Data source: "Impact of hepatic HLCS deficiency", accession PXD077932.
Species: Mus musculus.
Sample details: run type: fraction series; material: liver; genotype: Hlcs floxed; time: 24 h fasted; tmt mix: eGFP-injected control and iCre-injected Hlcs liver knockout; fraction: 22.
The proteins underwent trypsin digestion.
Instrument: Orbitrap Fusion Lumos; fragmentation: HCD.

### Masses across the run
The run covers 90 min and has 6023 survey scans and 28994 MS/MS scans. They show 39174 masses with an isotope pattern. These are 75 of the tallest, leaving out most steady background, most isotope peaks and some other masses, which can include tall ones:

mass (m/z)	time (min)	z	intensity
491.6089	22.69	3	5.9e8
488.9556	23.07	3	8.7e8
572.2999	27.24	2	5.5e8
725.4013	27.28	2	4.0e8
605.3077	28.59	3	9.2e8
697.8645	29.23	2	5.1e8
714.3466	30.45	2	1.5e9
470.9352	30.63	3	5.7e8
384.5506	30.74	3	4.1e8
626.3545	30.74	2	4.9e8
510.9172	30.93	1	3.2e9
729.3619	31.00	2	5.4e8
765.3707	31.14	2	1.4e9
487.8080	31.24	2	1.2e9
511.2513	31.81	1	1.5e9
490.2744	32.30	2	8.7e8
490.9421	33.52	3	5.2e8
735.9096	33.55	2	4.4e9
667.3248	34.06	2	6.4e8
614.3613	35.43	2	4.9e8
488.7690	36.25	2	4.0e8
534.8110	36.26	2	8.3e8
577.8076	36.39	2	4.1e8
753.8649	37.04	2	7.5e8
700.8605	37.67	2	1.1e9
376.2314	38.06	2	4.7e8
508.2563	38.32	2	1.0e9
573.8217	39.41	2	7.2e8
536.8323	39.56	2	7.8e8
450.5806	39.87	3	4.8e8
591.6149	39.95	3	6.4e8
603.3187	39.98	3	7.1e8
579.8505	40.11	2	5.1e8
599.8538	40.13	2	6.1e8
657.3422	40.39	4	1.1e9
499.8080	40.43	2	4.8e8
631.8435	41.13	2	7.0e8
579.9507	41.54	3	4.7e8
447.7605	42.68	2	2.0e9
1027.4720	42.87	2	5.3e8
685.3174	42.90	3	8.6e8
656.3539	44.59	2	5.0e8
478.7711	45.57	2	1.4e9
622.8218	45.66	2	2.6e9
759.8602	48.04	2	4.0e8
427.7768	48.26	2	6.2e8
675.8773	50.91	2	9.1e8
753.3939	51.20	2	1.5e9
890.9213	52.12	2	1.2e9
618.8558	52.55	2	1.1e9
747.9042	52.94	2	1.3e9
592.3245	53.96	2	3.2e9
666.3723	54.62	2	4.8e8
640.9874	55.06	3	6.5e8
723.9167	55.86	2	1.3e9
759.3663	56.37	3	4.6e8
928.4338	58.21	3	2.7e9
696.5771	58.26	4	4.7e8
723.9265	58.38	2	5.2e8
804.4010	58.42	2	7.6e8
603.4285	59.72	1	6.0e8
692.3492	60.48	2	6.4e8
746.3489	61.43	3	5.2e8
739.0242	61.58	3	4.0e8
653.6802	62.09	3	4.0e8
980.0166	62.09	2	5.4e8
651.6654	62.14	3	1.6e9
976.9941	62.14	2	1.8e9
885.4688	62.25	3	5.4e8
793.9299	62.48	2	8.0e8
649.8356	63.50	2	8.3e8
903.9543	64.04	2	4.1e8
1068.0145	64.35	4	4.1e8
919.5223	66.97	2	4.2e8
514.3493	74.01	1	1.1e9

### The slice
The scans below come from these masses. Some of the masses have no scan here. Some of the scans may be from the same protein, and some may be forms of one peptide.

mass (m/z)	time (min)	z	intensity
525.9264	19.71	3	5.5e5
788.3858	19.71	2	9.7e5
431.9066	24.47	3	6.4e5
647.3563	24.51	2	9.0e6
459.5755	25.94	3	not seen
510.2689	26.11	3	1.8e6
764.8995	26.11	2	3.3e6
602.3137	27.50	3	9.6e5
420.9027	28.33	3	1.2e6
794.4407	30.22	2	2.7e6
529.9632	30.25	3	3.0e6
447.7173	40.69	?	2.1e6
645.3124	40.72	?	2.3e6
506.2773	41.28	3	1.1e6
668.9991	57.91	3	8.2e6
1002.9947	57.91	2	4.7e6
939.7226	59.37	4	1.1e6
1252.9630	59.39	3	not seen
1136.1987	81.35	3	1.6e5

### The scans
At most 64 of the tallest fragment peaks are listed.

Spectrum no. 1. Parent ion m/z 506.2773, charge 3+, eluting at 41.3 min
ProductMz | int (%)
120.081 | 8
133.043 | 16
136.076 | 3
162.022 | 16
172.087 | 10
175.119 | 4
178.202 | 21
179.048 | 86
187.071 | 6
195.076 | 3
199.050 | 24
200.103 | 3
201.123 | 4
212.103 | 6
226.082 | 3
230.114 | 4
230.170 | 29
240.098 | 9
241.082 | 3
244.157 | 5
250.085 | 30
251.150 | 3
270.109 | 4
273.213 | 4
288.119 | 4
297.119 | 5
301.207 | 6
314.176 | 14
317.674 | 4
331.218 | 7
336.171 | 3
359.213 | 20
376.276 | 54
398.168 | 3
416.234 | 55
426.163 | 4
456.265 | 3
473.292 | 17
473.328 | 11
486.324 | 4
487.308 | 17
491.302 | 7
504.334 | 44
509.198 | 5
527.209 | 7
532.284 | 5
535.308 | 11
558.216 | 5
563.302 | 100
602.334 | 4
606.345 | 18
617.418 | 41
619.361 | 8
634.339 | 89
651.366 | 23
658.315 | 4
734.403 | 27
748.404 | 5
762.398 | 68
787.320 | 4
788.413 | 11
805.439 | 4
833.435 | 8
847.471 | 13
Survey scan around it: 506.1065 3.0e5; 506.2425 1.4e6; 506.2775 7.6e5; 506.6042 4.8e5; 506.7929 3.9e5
Peaks accounted for:
y1: 376.28
y2: 504.33
y3: 617.42
b7: 787.32
y2-H2O: 486.32
y2-NH3: 487.31
y2-NH3 2+: 244.16
b2-H2O: 240.10
b2-NH3: 241.08
b3-H2O: 297.12
b4-H2O: 426.16
b5-H2O: 527.21
a2: 230.11
tag ion: 230.17
Proposed peptides:
* EQGETQNILQK(+229.16), probability 0.90

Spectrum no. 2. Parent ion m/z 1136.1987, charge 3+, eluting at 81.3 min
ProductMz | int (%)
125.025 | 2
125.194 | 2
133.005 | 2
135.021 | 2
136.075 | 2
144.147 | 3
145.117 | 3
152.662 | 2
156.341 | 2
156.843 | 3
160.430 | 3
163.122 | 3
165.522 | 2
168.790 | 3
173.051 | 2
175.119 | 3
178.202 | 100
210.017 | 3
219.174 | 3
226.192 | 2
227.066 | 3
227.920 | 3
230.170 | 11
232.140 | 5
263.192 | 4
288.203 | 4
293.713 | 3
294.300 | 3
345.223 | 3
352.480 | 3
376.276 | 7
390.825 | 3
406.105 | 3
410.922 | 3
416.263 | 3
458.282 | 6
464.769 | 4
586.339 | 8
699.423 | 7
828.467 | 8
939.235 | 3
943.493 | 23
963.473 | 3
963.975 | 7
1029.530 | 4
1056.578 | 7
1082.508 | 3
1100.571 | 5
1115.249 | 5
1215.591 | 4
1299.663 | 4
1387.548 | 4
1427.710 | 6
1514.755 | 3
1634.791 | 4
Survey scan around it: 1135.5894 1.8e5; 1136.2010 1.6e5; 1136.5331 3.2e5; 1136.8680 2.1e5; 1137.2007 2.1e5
Peaks accounted for:
y1: 175.12
y2: 232.14
y3: 345.22
y4: 416.26
y9: 1029.53
y10: 1100.57
y11: 1215.59
b2: 458.28
b3: 586.34
b4: 699.42
b5: 828.47
b6: 943.49
b7: 1056.58
b9: 1299.66
b10: 1427.71
tag ion: 230.17
Proposed peptides:
* (+229.16)-IDQIEDLQDQLEDM(+15.99)MEDANEIQEALGR, probability 0.50
* (+229.16)-IDQIEDLQDQLEDMM(+15.99)EDANEIQEALGR, probability 0.50
Localization is not certain.

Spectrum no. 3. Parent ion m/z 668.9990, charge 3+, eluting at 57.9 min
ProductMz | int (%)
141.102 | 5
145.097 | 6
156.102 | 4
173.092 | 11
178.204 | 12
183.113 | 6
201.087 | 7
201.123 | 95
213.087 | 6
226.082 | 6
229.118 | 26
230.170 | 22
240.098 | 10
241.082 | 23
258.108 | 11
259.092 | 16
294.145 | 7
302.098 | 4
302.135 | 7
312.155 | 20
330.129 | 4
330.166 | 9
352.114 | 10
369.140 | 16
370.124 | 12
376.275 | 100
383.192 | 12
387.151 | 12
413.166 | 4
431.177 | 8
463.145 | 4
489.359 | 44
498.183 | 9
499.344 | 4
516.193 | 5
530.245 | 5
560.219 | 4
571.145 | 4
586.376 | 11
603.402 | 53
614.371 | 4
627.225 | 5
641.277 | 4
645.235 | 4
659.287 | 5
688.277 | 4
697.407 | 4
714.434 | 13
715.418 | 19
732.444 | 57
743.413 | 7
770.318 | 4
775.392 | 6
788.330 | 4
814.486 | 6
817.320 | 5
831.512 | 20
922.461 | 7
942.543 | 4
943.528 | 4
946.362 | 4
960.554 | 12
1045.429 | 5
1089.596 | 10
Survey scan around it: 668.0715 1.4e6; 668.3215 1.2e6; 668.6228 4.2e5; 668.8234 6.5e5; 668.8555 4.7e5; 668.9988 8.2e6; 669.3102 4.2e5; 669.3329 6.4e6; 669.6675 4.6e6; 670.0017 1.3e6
Peaks accounted for:
y1: 376.28
y2: 489.36
y3: 603.40
y4: 732.44
y5: 831.51
y6: 960.55
y7: 1089.60
b2: 229.12
b3: 330.17
b5: 530.25
b6: 659.29
b7: 788.33
b9: 1045.43
y3-NH3: 586.38
y4-H2O: 714.43
y4-NH3: 715.42
y5-NH3: 814.49
y6-H2O: 942.54
y6-NH3: 943.53
b3-H2O: 312.16
b4-H2O: 383.19
b6-H2O: 641.28
b7-H2O: 770.32
a2: 201.12
internal-TA-CO: 145.10
internal-TA: 173.09
internal-AE: 201.09
internal-EQ-H2O: 240.10
internal-EE-H2O: 241.08
internal-EQ: 258.11
internal-EE: 259.09
internal-TAE: 302.14
internal-AEE: 330.13
internal-EEQ-H2O: 369.14
internal-EEQ: 387.15
internal-TAEE: 431.18
internal-EEEQ: 516.19
tag ion: 230.17
Proposed peptides:
* DITAEEEQEEVENLK(+229.16), probability 0.99

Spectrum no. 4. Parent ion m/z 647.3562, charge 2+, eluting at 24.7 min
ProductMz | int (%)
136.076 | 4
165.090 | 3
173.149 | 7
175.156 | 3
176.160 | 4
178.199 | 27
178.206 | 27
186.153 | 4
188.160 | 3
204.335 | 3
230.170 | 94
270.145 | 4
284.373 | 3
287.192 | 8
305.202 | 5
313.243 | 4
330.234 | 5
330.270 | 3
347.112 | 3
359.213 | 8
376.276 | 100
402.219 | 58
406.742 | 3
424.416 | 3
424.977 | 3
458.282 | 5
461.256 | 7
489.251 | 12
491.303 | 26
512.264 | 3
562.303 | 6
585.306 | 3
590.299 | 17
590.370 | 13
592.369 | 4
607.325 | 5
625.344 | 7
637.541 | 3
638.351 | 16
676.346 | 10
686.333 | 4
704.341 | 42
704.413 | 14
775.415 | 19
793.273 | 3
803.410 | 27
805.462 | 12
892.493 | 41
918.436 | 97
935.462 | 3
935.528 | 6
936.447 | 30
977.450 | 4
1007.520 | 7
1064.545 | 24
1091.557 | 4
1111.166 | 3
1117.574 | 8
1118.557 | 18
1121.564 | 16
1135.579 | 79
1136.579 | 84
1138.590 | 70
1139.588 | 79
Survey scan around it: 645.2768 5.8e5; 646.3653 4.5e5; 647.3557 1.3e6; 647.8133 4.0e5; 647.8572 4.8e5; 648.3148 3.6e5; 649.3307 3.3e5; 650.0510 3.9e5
Peaks accounted for:
y1: 376.28
y2: 491.30
y3: 590.37
y4: 704.41
y5: 805.46
y6: 892.49
y7: 1007.52
b1: 287.19
b2: 402.22
b3: 489.25
b4: 590.30
b5: 704.34
b6: 803.41
b7: 918.44
b5-H2O: 686.33
a3: 461.26
a4: 562.30
a5: 676.35
a6: 775.42
prec-H2O 2+: 638.35
tag ion: 230.17
Proposed peptides:
* (+229.16)-GDSTNVDK(+229.16), probability 0.99

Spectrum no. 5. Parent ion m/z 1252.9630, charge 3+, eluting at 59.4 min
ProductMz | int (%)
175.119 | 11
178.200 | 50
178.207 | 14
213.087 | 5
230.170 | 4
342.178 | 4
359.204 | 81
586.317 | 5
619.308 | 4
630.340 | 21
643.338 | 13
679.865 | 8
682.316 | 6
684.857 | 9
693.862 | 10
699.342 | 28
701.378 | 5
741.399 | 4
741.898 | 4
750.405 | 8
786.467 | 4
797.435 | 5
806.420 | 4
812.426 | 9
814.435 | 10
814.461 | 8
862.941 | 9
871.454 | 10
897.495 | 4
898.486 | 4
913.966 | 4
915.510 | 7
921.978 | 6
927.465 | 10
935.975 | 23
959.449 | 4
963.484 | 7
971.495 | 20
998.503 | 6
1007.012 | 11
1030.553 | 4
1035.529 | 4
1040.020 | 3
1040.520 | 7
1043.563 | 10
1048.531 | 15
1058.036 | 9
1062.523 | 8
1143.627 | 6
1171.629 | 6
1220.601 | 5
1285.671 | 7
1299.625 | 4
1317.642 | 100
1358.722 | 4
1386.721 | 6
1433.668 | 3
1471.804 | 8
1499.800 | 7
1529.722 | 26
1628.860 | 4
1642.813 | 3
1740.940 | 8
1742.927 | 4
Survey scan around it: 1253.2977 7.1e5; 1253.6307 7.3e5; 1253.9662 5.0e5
Peaks accounted for:
y1: 175.12
y3: 359.20
y6: 699.34
y7: 812.43
y9: 1062.52
y11: 1220.60
y12: 1317.64
y14: 1529.72
y15: 1642.81
b3: 630.34
b4: 701.38
b5: 814.46
b6: 915.51
b7: 1043.56
b8: 1171.63
b8 2+: 586.32
b9: 1285.67
b9 2+: 643.34
b10: 1386.72
b10 2+: 693.86
b11: 1499.80
b11 2+: 750.41
b12 2+: 814.44
b13 2+: 871.45
b14 2+: 935.98
b15 2+: 971.50
b16 2+: 1007.01
y3-NH3: 342.18
y6-NH3: 682.32
y12-H2O: 1299.63
b5-NH3: 797.44
b6-H2O: 897.50
b6-NH3: 898.49
b10-H2O 2+: 684.86
b11-H2O 2+: 741.40
b11-NH3 2+: 741.90
b13-NH3 2+: 862.94
b14-NH3 2+: 927.47
b16-NH3 2+: 998.50
b17-H2O 2+: 1048.53
a5: 786.47
a8: 1143.63
a10: 1358.72
a11: 1471.80
internal-PD: 213.09
internal-PGTSYL: 619.31
tag ion: 230.17
Proposed peptides:
* (+229.16)-REDAITQQNTIQNEAATLPDPGTSYLPQDPSR via the M+1 peak, probability 0.99

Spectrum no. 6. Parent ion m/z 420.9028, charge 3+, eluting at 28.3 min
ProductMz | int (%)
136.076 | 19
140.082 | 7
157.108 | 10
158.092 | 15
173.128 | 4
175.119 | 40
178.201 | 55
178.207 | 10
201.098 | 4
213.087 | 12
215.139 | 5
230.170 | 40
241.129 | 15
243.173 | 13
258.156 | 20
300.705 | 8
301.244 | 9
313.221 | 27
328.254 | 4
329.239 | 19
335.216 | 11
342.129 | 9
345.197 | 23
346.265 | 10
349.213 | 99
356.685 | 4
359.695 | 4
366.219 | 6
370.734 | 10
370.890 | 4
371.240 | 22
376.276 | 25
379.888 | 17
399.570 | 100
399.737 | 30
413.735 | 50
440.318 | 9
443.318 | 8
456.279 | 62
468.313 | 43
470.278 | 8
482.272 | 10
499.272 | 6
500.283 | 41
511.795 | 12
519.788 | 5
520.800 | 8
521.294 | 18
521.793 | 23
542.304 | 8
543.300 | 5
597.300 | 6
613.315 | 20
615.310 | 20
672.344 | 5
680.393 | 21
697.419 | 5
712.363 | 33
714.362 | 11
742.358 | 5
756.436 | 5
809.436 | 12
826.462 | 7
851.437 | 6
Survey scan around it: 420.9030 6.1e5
Peaks accounted for:
y1: 175.12
b1: 329.24
b2 2+: 243.17
b4: 697.42
b4 2+: 349.21
b5: 826.46
b5 2+: 413.74
b6 2+: 470.28
y1-H2O: 157.11
y1-NH3: 158.09
y2-CH4SO: 258.16
y3-CH4SO: 371.24
y4-CH4SO: 500.28
y5-CH4SO: 615.31
y6-CH4SO: 712.36
b2-NH3: 468.31
b4-NH3: 680.39
b5-NH3: 809.44
a1: 301.24
prec-CH4SO 3+: 399.57
internal-PDE: 342.13
tag ion: 230.17
Proposed peptides:
* (+229.16)-VRPDEIM(+15.99)R, probability 0.99

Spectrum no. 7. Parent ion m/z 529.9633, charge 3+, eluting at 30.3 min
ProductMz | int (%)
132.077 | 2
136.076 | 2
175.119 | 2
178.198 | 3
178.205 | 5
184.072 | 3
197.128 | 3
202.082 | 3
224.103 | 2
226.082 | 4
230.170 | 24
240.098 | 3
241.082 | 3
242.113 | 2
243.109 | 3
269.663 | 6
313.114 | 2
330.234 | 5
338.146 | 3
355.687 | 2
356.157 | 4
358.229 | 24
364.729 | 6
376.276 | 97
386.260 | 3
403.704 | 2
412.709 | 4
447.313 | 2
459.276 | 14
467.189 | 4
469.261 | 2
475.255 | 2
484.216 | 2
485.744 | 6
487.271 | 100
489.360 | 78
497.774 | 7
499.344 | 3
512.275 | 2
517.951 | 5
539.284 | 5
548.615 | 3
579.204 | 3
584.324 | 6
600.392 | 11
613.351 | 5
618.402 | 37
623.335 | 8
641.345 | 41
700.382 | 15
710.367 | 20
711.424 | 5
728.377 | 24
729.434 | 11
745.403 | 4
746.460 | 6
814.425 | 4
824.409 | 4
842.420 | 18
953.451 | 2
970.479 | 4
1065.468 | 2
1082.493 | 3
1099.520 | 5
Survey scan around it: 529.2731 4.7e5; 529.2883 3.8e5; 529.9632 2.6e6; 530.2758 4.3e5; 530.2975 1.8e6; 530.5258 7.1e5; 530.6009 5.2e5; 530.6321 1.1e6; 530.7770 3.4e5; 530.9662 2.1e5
Peaks accounted for:
y1: 376.28
y2: 489.36
y3: 618.40
y4: 746.46
b1: 358.23
b2: 487.27
b3: 584.32
b4: 641.35
b5: 728.38
b6: 842.42
b7: 970.48
b8: 1099.52
y3-H2O: 600.39
y4-NH3: 729.43
y4-H2O 2+: 364.73
b2-H2O: 469.26
b4-H2O: 623.34
b5-H2O: 710.37
b6-H2O: 824.41
b7-NH3: 953.45
b8-NH3: 1082.49
a1: 330.23
a2: 459.28
a4: 613.35
a5: 700.38
a6: 814.43
internal-SN-H2O: 184.07
internal-SN: 202.08
internal-PGS-H2O: 224.10
internal-PGS: 242.11
internal-NQ: 243.11
internal-PGSN: 356.16
internal-PGSNQ: 484.22
tag ion: 230.17
Proposed peptides:
* (+229.16)-QEPGSNQEIK(+229.16), probability 0.99

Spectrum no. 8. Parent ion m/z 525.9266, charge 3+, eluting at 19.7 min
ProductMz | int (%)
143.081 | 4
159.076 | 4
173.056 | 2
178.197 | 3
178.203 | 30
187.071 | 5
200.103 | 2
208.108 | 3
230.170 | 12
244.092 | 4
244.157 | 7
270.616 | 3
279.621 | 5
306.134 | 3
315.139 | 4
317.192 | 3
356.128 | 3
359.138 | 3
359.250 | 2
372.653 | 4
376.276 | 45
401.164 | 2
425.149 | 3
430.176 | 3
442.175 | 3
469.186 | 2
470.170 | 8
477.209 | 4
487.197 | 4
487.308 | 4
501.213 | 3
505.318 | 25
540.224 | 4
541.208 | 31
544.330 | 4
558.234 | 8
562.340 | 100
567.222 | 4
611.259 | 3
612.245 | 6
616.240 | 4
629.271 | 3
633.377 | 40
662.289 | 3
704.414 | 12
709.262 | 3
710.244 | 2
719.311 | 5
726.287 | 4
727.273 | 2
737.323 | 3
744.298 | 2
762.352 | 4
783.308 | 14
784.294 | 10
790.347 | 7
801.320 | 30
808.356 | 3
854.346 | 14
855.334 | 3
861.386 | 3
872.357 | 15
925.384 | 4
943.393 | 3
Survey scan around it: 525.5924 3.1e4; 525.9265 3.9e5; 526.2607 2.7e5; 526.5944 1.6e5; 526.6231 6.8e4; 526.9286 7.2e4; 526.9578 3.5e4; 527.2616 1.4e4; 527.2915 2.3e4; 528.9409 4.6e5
Peaks accounted for:
y1: 376.28
y2: 505.32
y3: 562.34
y4: 633.38
y4 2+: 317.19
y5: 704.41
b4: 487.20
b5: 558.23
b6: 629.27
b7: 744.30
b8: 801.32
b9: 872.36
b10: 943.39
y1-NH3: 359.25
y2-H2O: 487.31
y2-H2O 2+: 244.16
y3-H2O: 544.33
b2-H2O: 208.11
b3-NH3: 356.13
b4-H2O: 469.19
b4-NH3: 470.17
b5-H2O: 540.22
b5-NH3: 541.21
b6-H2O: 611.26
b6-NH3: 612.25
b7-H2O: 726.29
b7-NH3: 727.27
b8-CH4SO: 737.32
b8-H2O: 783.31
b8-NH3: 784.29
b9-CH4SO: 808.36
b9-H2O: 854.35
b9-NH3: 855.33
b10-H2O: 925.38
internal-AA: 143.08
internal-AD-CO: 159.08
internal-DG: 173.06
internal-AD: 187.07
internal-GAA: 200.10
internal-ADG: 244.09
internal-PM(+15.99)N: 359.14
internal-PM(+15.99)NA: 430.18
internal-PM(+15.99)NAA: 501.21
internal-PM(+15.99)NAAD: 616.24
tag ion: 230.17
Proposed peptides:
* QPM(+15.99)NAADGAAAGEK(+229.16), probability 0.98

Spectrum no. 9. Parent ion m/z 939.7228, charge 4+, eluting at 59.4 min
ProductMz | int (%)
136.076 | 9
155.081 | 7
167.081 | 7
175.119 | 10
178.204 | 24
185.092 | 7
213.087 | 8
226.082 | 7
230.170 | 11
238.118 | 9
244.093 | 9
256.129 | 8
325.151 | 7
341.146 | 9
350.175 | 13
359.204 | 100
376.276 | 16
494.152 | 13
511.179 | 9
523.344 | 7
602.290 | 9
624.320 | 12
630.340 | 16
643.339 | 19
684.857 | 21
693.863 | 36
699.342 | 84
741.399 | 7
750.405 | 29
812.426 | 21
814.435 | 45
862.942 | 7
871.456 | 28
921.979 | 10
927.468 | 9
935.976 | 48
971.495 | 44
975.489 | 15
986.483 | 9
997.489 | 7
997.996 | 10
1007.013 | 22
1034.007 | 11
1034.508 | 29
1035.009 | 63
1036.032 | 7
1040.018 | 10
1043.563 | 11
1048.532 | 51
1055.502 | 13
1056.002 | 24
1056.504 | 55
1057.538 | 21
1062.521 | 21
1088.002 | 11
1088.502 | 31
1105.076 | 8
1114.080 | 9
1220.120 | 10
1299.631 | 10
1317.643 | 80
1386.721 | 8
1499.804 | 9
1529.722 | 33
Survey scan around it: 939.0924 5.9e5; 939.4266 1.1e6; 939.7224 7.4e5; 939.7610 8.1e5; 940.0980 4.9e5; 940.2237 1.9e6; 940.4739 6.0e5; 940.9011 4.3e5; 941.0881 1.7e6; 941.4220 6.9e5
Peaks accounted for:
y1: 175.12
y3: 359.20
y5: 602.29
y6: 699.34
y6 2+: 350.18
y7: 812.43
y8: 975.49
y9: 1062.52
y12: 1317.64
y14: 1529.72
b3: 630.34
b7: 1043.56
b9 2+: 643.34
b10: 1386.72
b10 2+: 693.86
b11: 1499.80
b11 2+: 750.41
b12 2+: 814.44
b13 2+: 871.46
b14 2+: 935.98
b15 2+: 971.50
b16 2+: 1007.01
b17 2+: 1057.54
b18 2+: 1114.08
b20 2+: 1220.12
y12-H2O: 1299.63
y20-H2O 2+: 1056.00
y20-NH3 2+: 1056.50
b10-H2O 2+: 684.86
b11-H2O 2+: 741.40
b13-NH3 2+: 862.94
b14-NH3 2+: 927.47
b17-H2O 2+: 1048.53
b18-H2O 2+: 1105.08
internal-PG: 155.08
internal-PS-H2O: 167.08
internal-PS: 185.09
internal-PD: 213.09
internal-NE-H2O: 226.08
internal-PGT-H2O: 238.12
internal-NE: 244.09
internal-PGT: 256.13
internal-PQD: 341.15
imm. Y: 136.08
tag ion: 230.17
Proposed peptides:
* (+229.16)-REDAITQQNTIQNEAATLPDPGTSYLPQDPSR, probability 0.99

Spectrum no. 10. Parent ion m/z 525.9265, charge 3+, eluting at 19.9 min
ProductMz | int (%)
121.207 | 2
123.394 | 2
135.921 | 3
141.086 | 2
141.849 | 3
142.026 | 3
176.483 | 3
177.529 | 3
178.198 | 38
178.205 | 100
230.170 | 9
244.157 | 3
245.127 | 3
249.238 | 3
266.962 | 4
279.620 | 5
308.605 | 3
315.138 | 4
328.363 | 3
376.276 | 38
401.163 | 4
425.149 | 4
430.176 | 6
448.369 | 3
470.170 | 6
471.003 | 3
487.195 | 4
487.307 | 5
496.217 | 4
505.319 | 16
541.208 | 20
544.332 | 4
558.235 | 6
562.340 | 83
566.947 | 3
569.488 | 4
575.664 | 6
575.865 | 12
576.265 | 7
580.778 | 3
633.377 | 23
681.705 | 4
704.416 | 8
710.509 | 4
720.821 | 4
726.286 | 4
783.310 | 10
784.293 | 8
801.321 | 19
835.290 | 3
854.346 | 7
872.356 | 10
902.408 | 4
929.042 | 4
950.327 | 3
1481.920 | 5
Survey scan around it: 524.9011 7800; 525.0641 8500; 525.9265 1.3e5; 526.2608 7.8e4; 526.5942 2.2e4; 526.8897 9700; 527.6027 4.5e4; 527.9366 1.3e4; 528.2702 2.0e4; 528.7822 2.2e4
Same precursor as scan 8 and at about the same time. The peaks in common include scan 8's b5, b8, b9, y1, y2, y3, y4 and y5.
Peaks accounted for:
y1: 376.28
y2: 505.32
y3: 562.34
y4: 633.38
y5: 704.42
b4: 487.20
b5: 558.24
b8: 801.32
b9: 872.36
y2-H2O: 487.31
y2-H2O 2+: 244.16
y3-H2O: 544.33
b4-NH3: 470.17
b5-NH3: 541.21
b7-H2O: 726.29
b8-H2O: 783.31
b8-NH3: 784.29
b9-H2O: 854.35
internal-PM(+15.99)NA: 430.18
tag ion: 230.17
Proposed peptides:
* QPM(+15.99)NAADGAAAGEK(+229.16), probability 0.95

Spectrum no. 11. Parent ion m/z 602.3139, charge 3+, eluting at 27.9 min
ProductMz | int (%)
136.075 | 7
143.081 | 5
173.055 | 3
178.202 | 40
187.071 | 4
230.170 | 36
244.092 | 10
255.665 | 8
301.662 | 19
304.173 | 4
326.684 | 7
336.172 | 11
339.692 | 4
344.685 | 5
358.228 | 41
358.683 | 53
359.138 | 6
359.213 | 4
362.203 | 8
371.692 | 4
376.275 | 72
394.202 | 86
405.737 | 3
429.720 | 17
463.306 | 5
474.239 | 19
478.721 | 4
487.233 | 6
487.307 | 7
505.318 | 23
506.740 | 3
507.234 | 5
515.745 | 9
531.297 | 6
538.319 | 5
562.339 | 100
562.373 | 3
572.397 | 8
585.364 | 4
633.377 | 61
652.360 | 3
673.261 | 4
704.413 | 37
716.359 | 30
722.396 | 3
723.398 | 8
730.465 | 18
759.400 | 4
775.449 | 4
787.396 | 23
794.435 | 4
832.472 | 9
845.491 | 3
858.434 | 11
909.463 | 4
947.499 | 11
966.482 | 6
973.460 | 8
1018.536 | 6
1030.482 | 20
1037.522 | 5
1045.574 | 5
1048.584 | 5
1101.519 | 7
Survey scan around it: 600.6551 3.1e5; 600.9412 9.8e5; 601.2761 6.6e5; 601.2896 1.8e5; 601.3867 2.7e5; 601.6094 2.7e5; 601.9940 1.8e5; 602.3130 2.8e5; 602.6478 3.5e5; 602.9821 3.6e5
Relative to scan 8, the neutral mass is about 229.16 Da heavier. Shared peaks include scan 8's y1, y2, y3, y4 and y5. Moved by the same mass: that scan's b4 to 716.36, b5 to 787.40, b6 to 858.43, b7 to 973.46, b8 to 1030.48.
Peaks accounted for:
y1: 376.28
y2: 505.32
y3: 562.34
y4: 633.38
y5: 704.41
y6: 775.45
y7: 832.47
y8: 947.50
y9: 1018.54
b1: 358.23
b4: 716.36
b5: 787.40
b6: 858.43
b7: 973.46
b8: 1030.48
b9: 1101.52
y2-H2O: 487.31
b3-CH4SO: 538.32
b4-CH4SO: 652.36
b5-CH4SO: 723.40
b6-CH4SO: 794.44
b7-CH4SO: 909.46
b8-CH4SO: 966.48
b9-CH4SO: 1037.52
a5: 759.40
internal-AA: 143.08
internal-DG: 173.06
internal-AD: 187.07
internal-ADG: 244.09
internal-PM(+15.99)N: 359.14
tag ion: 230.17
Proposed peptides:
* (+229.16)-QPM(+15.99)NAADGAAAGEK(+229.16), probability 0.99

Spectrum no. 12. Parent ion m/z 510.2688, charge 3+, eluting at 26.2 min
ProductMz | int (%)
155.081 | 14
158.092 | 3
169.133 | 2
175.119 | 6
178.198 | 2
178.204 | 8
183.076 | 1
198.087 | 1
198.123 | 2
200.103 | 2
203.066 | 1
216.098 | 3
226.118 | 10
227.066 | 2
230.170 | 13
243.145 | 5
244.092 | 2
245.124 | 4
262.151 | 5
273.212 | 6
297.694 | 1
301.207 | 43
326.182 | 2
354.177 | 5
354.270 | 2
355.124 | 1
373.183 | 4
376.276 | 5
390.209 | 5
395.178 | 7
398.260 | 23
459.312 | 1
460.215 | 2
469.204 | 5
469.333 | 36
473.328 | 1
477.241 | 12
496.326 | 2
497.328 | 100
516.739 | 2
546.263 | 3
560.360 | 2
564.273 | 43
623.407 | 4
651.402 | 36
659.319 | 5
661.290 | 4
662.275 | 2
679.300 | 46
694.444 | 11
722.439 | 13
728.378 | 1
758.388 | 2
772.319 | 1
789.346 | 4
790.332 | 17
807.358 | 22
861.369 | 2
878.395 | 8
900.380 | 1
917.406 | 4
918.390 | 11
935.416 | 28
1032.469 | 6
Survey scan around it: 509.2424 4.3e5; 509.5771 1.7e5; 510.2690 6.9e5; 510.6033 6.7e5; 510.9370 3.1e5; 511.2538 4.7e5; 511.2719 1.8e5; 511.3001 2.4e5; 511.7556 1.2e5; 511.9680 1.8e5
Peaks accounted for:
y1: 175.12
y2: 262.15
y3: 390.21
y4: 477.24
y5: 564.27
y6: 679.30
y7: 807.36
y8: 878.40
y9: 935.42
y10: 1032.47
y10 2+: 516.74
b1: 301.21
b2: 398.26
b3: 497.33
b5: 651.40
b6: 722.44
y1-NH3: 158.09
y2-NH3: 245.12
y3-NH3: 373.18
y4-NH3: 460.22
y5-H2O: 546.26
y6-H2O: 661.29
y6-NH3: 662.28
y7-H2O: 789.35
y7-NH3: 790.33
y7-H2O 2+: 395.18
y8-NH3: 861.37
y9-H2O: 917.41
y9-NH3: 918.39
a1: 273.21
a3: 469.33
a5: 623.41
a6: 694.44
internal-PG: 155.08
internal-SQ-H2O: 198.09
internal-AQ: 200.10
internal-N(+0.98)S: 203.07
internal-SQ: 216.10
internal-PGA: 226.12
internal-QN(+0.98): 244.09
internal-PGAQ: 354.18
internal-PGAQN(+0.98): 469.20
tag ion: 230.17
Proposed peptides:
* (+229.16)-APVPGAQN(+0.98)SSQSR, probability 0.99

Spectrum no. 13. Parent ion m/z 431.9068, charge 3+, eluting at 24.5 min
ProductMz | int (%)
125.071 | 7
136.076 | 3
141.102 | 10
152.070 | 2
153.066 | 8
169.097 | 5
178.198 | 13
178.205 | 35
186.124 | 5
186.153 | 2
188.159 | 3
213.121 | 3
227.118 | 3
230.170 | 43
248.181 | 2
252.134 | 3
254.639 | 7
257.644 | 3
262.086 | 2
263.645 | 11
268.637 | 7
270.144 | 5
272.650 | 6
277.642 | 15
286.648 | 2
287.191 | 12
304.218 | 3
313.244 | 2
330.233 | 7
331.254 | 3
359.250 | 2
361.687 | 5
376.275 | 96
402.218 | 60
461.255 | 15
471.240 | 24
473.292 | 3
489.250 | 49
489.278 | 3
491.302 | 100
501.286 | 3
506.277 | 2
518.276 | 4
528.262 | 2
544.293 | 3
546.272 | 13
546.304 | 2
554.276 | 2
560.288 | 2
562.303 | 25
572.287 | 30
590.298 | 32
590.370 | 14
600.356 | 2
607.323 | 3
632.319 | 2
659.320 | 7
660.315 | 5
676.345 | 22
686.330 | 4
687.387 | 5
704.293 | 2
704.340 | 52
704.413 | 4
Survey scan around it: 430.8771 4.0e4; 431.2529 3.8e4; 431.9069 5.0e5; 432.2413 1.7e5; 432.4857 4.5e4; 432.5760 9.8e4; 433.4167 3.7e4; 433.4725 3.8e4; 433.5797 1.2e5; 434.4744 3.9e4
The same neutral mass as scan 4, at another charge and at about the same time. The peaks in common include scan 4's b2, b3, b4, b5, y1, y2, y3 and y4.
Peaks accounted for:
y1: 376.28
y2: 491.30
y3: 590.37
y4: 704.41
b1: 287.19
b2: 402.22
b3: 489.25
b4: 590.30
b5: 704.34
y1-NH3: 359.25
y2-H2O: 473.29
y4-NH3: 687.39
b3-H2O: 471.24
b4-H2O: 572.29
b5-H2O: 686.33
a3: 461.26
a4: 562.30
a5: 676.35
tag ion: 230.17
Proposed peptides:
* (+229.16)-GDSTNVDK(+229.16), probability 0.99

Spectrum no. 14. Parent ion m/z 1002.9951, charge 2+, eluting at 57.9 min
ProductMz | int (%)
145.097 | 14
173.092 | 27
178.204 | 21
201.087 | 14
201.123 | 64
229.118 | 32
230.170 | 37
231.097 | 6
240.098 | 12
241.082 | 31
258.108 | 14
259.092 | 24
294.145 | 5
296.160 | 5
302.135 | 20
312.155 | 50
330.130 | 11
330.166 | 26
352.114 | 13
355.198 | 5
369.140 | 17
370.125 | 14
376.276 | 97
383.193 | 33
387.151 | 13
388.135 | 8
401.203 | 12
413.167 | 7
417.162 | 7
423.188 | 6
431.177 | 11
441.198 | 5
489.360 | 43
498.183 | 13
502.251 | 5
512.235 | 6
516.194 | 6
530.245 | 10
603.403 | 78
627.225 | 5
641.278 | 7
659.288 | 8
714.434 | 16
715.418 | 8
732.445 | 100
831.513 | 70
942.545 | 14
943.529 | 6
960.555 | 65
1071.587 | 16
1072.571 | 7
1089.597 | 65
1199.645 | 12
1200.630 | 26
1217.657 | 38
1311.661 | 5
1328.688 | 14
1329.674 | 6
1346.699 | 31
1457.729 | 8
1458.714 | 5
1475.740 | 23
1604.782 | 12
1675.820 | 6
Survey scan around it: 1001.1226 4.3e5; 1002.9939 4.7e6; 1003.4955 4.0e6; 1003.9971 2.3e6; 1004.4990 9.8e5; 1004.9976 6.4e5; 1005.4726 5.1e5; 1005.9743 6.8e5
The same neutral mass as scan 3, in a different charge state and at about the same time. Shared peaks include that scan's b6, y1, y2, y3, y4, y5, y6 and y7.
Peaks accounted for:
y1: 376.28
y2: 489.36
y3: 603.40
y4: 732.45
y5: 831.51
y6: 960.56
y7: 1089.60
y8: 1217.66
y9: 1346.70
y10: 1475.74
y11: 1604.78
y12: 1675.82
b2: 229.12
b3: 330.17
b4: 401.20
b5: 530.25
b6: 659.29
y4-H2O: 714.43
y4-NH3: 715.42
y6-H2O: 942.55
y6-NH3: 943.53
y7-H2O: 1071.59
y7-NH3: 1072.57
y8-H2O: 1199.65
y8-NH3: 1200.63
y9-H2O: 1328.69
y9-NH3: 1329.67
y10-H2O: 1457.73
y10-NH3: 1458.71
b3-H2O: 312.16
b4-H2O: 383.19
b5-H2O: 512.24
b6-H2O: 641.28
a2: 201.12
a5: 502.25
internal-TA-CO: 145.10
internal-TA: 173.09
internal-AE: 201.09
internal-EE-CO: 231.10
internal-EQ-H2O: 240.10
internal-EE-H2O: 241.08
internal-EQ: 258.11
internal-EE: 259.09
internal-TAE: 302.14
internal-AEE: 330.13
internal-EEQ-H2O: 369.14
internal-EEE-H2O: 370.13
internal-EEQ: 387.15
internal-EEE: 388.14
internal-TAEE: 431.18
internal-EEEQ: 516.19
tag ion: 230.17
Proposed peptides:
* DITAEEEQEEVENLK(+229.16), probability 0.99

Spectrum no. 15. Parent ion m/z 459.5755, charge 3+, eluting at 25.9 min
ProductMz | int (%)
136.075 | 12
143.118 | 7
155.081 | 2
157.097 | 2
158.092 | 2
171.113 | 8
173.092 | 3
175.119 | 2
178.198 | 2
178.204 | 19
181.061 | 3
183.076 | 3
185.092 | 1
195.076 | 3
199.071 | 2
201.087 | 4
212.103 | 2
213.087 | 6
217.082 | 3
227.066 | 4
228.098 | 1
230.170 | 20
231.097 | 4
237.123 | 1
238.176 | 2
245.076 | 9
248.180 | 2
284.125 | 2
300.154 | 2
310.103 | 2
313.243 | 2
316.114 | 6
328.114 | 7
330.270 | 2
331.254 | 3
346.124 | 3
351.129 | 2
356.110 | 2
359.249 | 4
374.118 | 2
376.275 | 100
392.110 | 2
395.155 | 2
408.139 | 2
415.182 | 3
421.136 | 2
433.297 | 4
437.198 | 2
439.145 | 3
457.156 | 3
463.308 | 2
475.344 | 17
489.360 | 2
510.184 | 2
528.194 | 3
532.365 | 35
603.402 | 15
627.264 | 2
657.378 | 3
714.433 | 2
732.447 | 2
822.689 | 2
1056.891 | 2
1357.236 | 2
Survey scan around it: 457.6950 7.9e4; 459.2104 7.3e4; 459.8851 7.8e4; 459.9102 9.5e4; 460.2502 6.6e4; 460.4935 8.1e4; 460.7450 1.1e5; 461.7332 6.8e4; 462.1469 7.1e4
Peaks accounted for:
y1: 376.28
y2: 475.34
y2 2+: 238.18
y3: 532.37
y4: 603.40
y5: 732.45
b2: 171.11
b3: 300.15
b4: 415.18
y1-NH3: 359.25
y5-H2O: 714.43
b6-H2O: 627.26
a2: 143.12
internal-GV: 157.10
internal-AE-CO: 173.09
internal-AE-H2O: 183.08
internal-AE: 201.09
internal-ET-H2O: 213.09
internal-ED-CO: 217.08
internal-ED-H2O: 227.07
internal-ET: 231.10
internal-ED: 245.08
internal-AED: 316.11
internal-DET-H2O: 328.11
internal-DET: 346.12
internal-EDE-H2O: 356.11
internal-EDE: 374.12
tag ion: 230.17
Proposed peptides:
* VAEDETEAGVK(+229.16), probability 0.99

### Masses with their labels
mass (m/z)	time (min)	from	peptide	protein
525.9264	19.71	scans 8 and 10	QPM(+15.99)NAADGAAAGEK(+229.16)	Slc3a2
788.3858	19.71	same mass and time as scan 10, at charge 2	QPM(+15.99)NAADGAAAGEK(+229.16)	Slc3a2
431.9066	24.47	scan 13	(+229.16)-GDSTNVDK(+229.16)	Pank1
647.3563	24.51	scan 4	(+229.16)-GDSTNVDK(+229.16)	Pank1
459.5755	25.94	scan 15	VAEDETEAGVK(+229.16)	Slc3a2
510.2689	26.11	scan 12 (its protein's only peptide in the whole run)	(+229.16)-APVPGAQN(+0.98)SSQSR	Stoml2 (rests on one peptide)
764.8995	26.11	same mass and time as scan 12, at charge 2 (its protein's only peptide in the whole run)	(+229.16)-APVPGAQN(+0.98)SSQSR	Stoml2 (rests on one peptide)
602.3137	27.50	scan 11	(+229.16)-QPM(+15.99)NAADGAAAGEK(+229.16)	Slc3a2
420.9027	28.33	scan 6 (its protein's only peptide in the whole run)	(+229.16)-VRPDEIM(+15.99)R	Ubtf (rests on one peptide)
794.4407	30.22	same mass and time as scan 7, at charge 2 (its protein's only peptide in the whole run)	(+229.16)-QEPGSNQEIK(+229.16)	Gpx4 (rests on one peptide)
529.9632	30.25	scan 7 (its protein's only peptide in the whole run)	(+229.16)-QEPGSNQEIK(+229.16)	Gpx4 (rests on one peptide)
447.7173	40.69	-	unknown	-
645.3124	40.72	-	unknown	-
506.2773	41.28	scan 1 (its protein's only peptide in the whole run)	EQGETQNILQK(+229.16)	Klkb1 (rests on one peptide)
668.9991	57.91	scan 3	DITAEEEQEEVENLK(+229.16)	Pank1
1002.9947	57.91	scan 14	DITAEEEQEEVENLK(+229.16)	Pank1
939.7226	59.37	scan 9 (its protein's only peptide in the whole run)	(+229.16)-REDAITQQNTIQNEAATLPDPGTSYLPQDPSR	Pawr (rests on one peptide)
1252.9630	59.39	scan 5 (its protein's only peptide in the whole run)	(+229.16)-REDAITQQNTIQNEAATLPDPGTSYLPQDPSR via the M+1 peak	Pawr (rests on one peptide)
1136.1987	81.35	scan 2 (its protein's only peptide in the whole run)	(+229.16)-IDQIEDLQDQLEDM(+15.99)MEDANEIQEALGR (site uncertain)	Chmp5 (rests on one peptide)

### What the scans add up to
- Scans 3, 4, 13 and 14: 2 peptides of Pantothenate kinase 1 (Pank1, Q8K4K6). These scans cover residues 207-221 and 416-423 of its 548 residues.
- Scans 8, 10, 11 and 15: 2 peptides of Amino acid transporter heavy chain SLC3A2 (Slc3a2, P10852). These scans cover residues 22-35 and 43-53 of its 526 residues.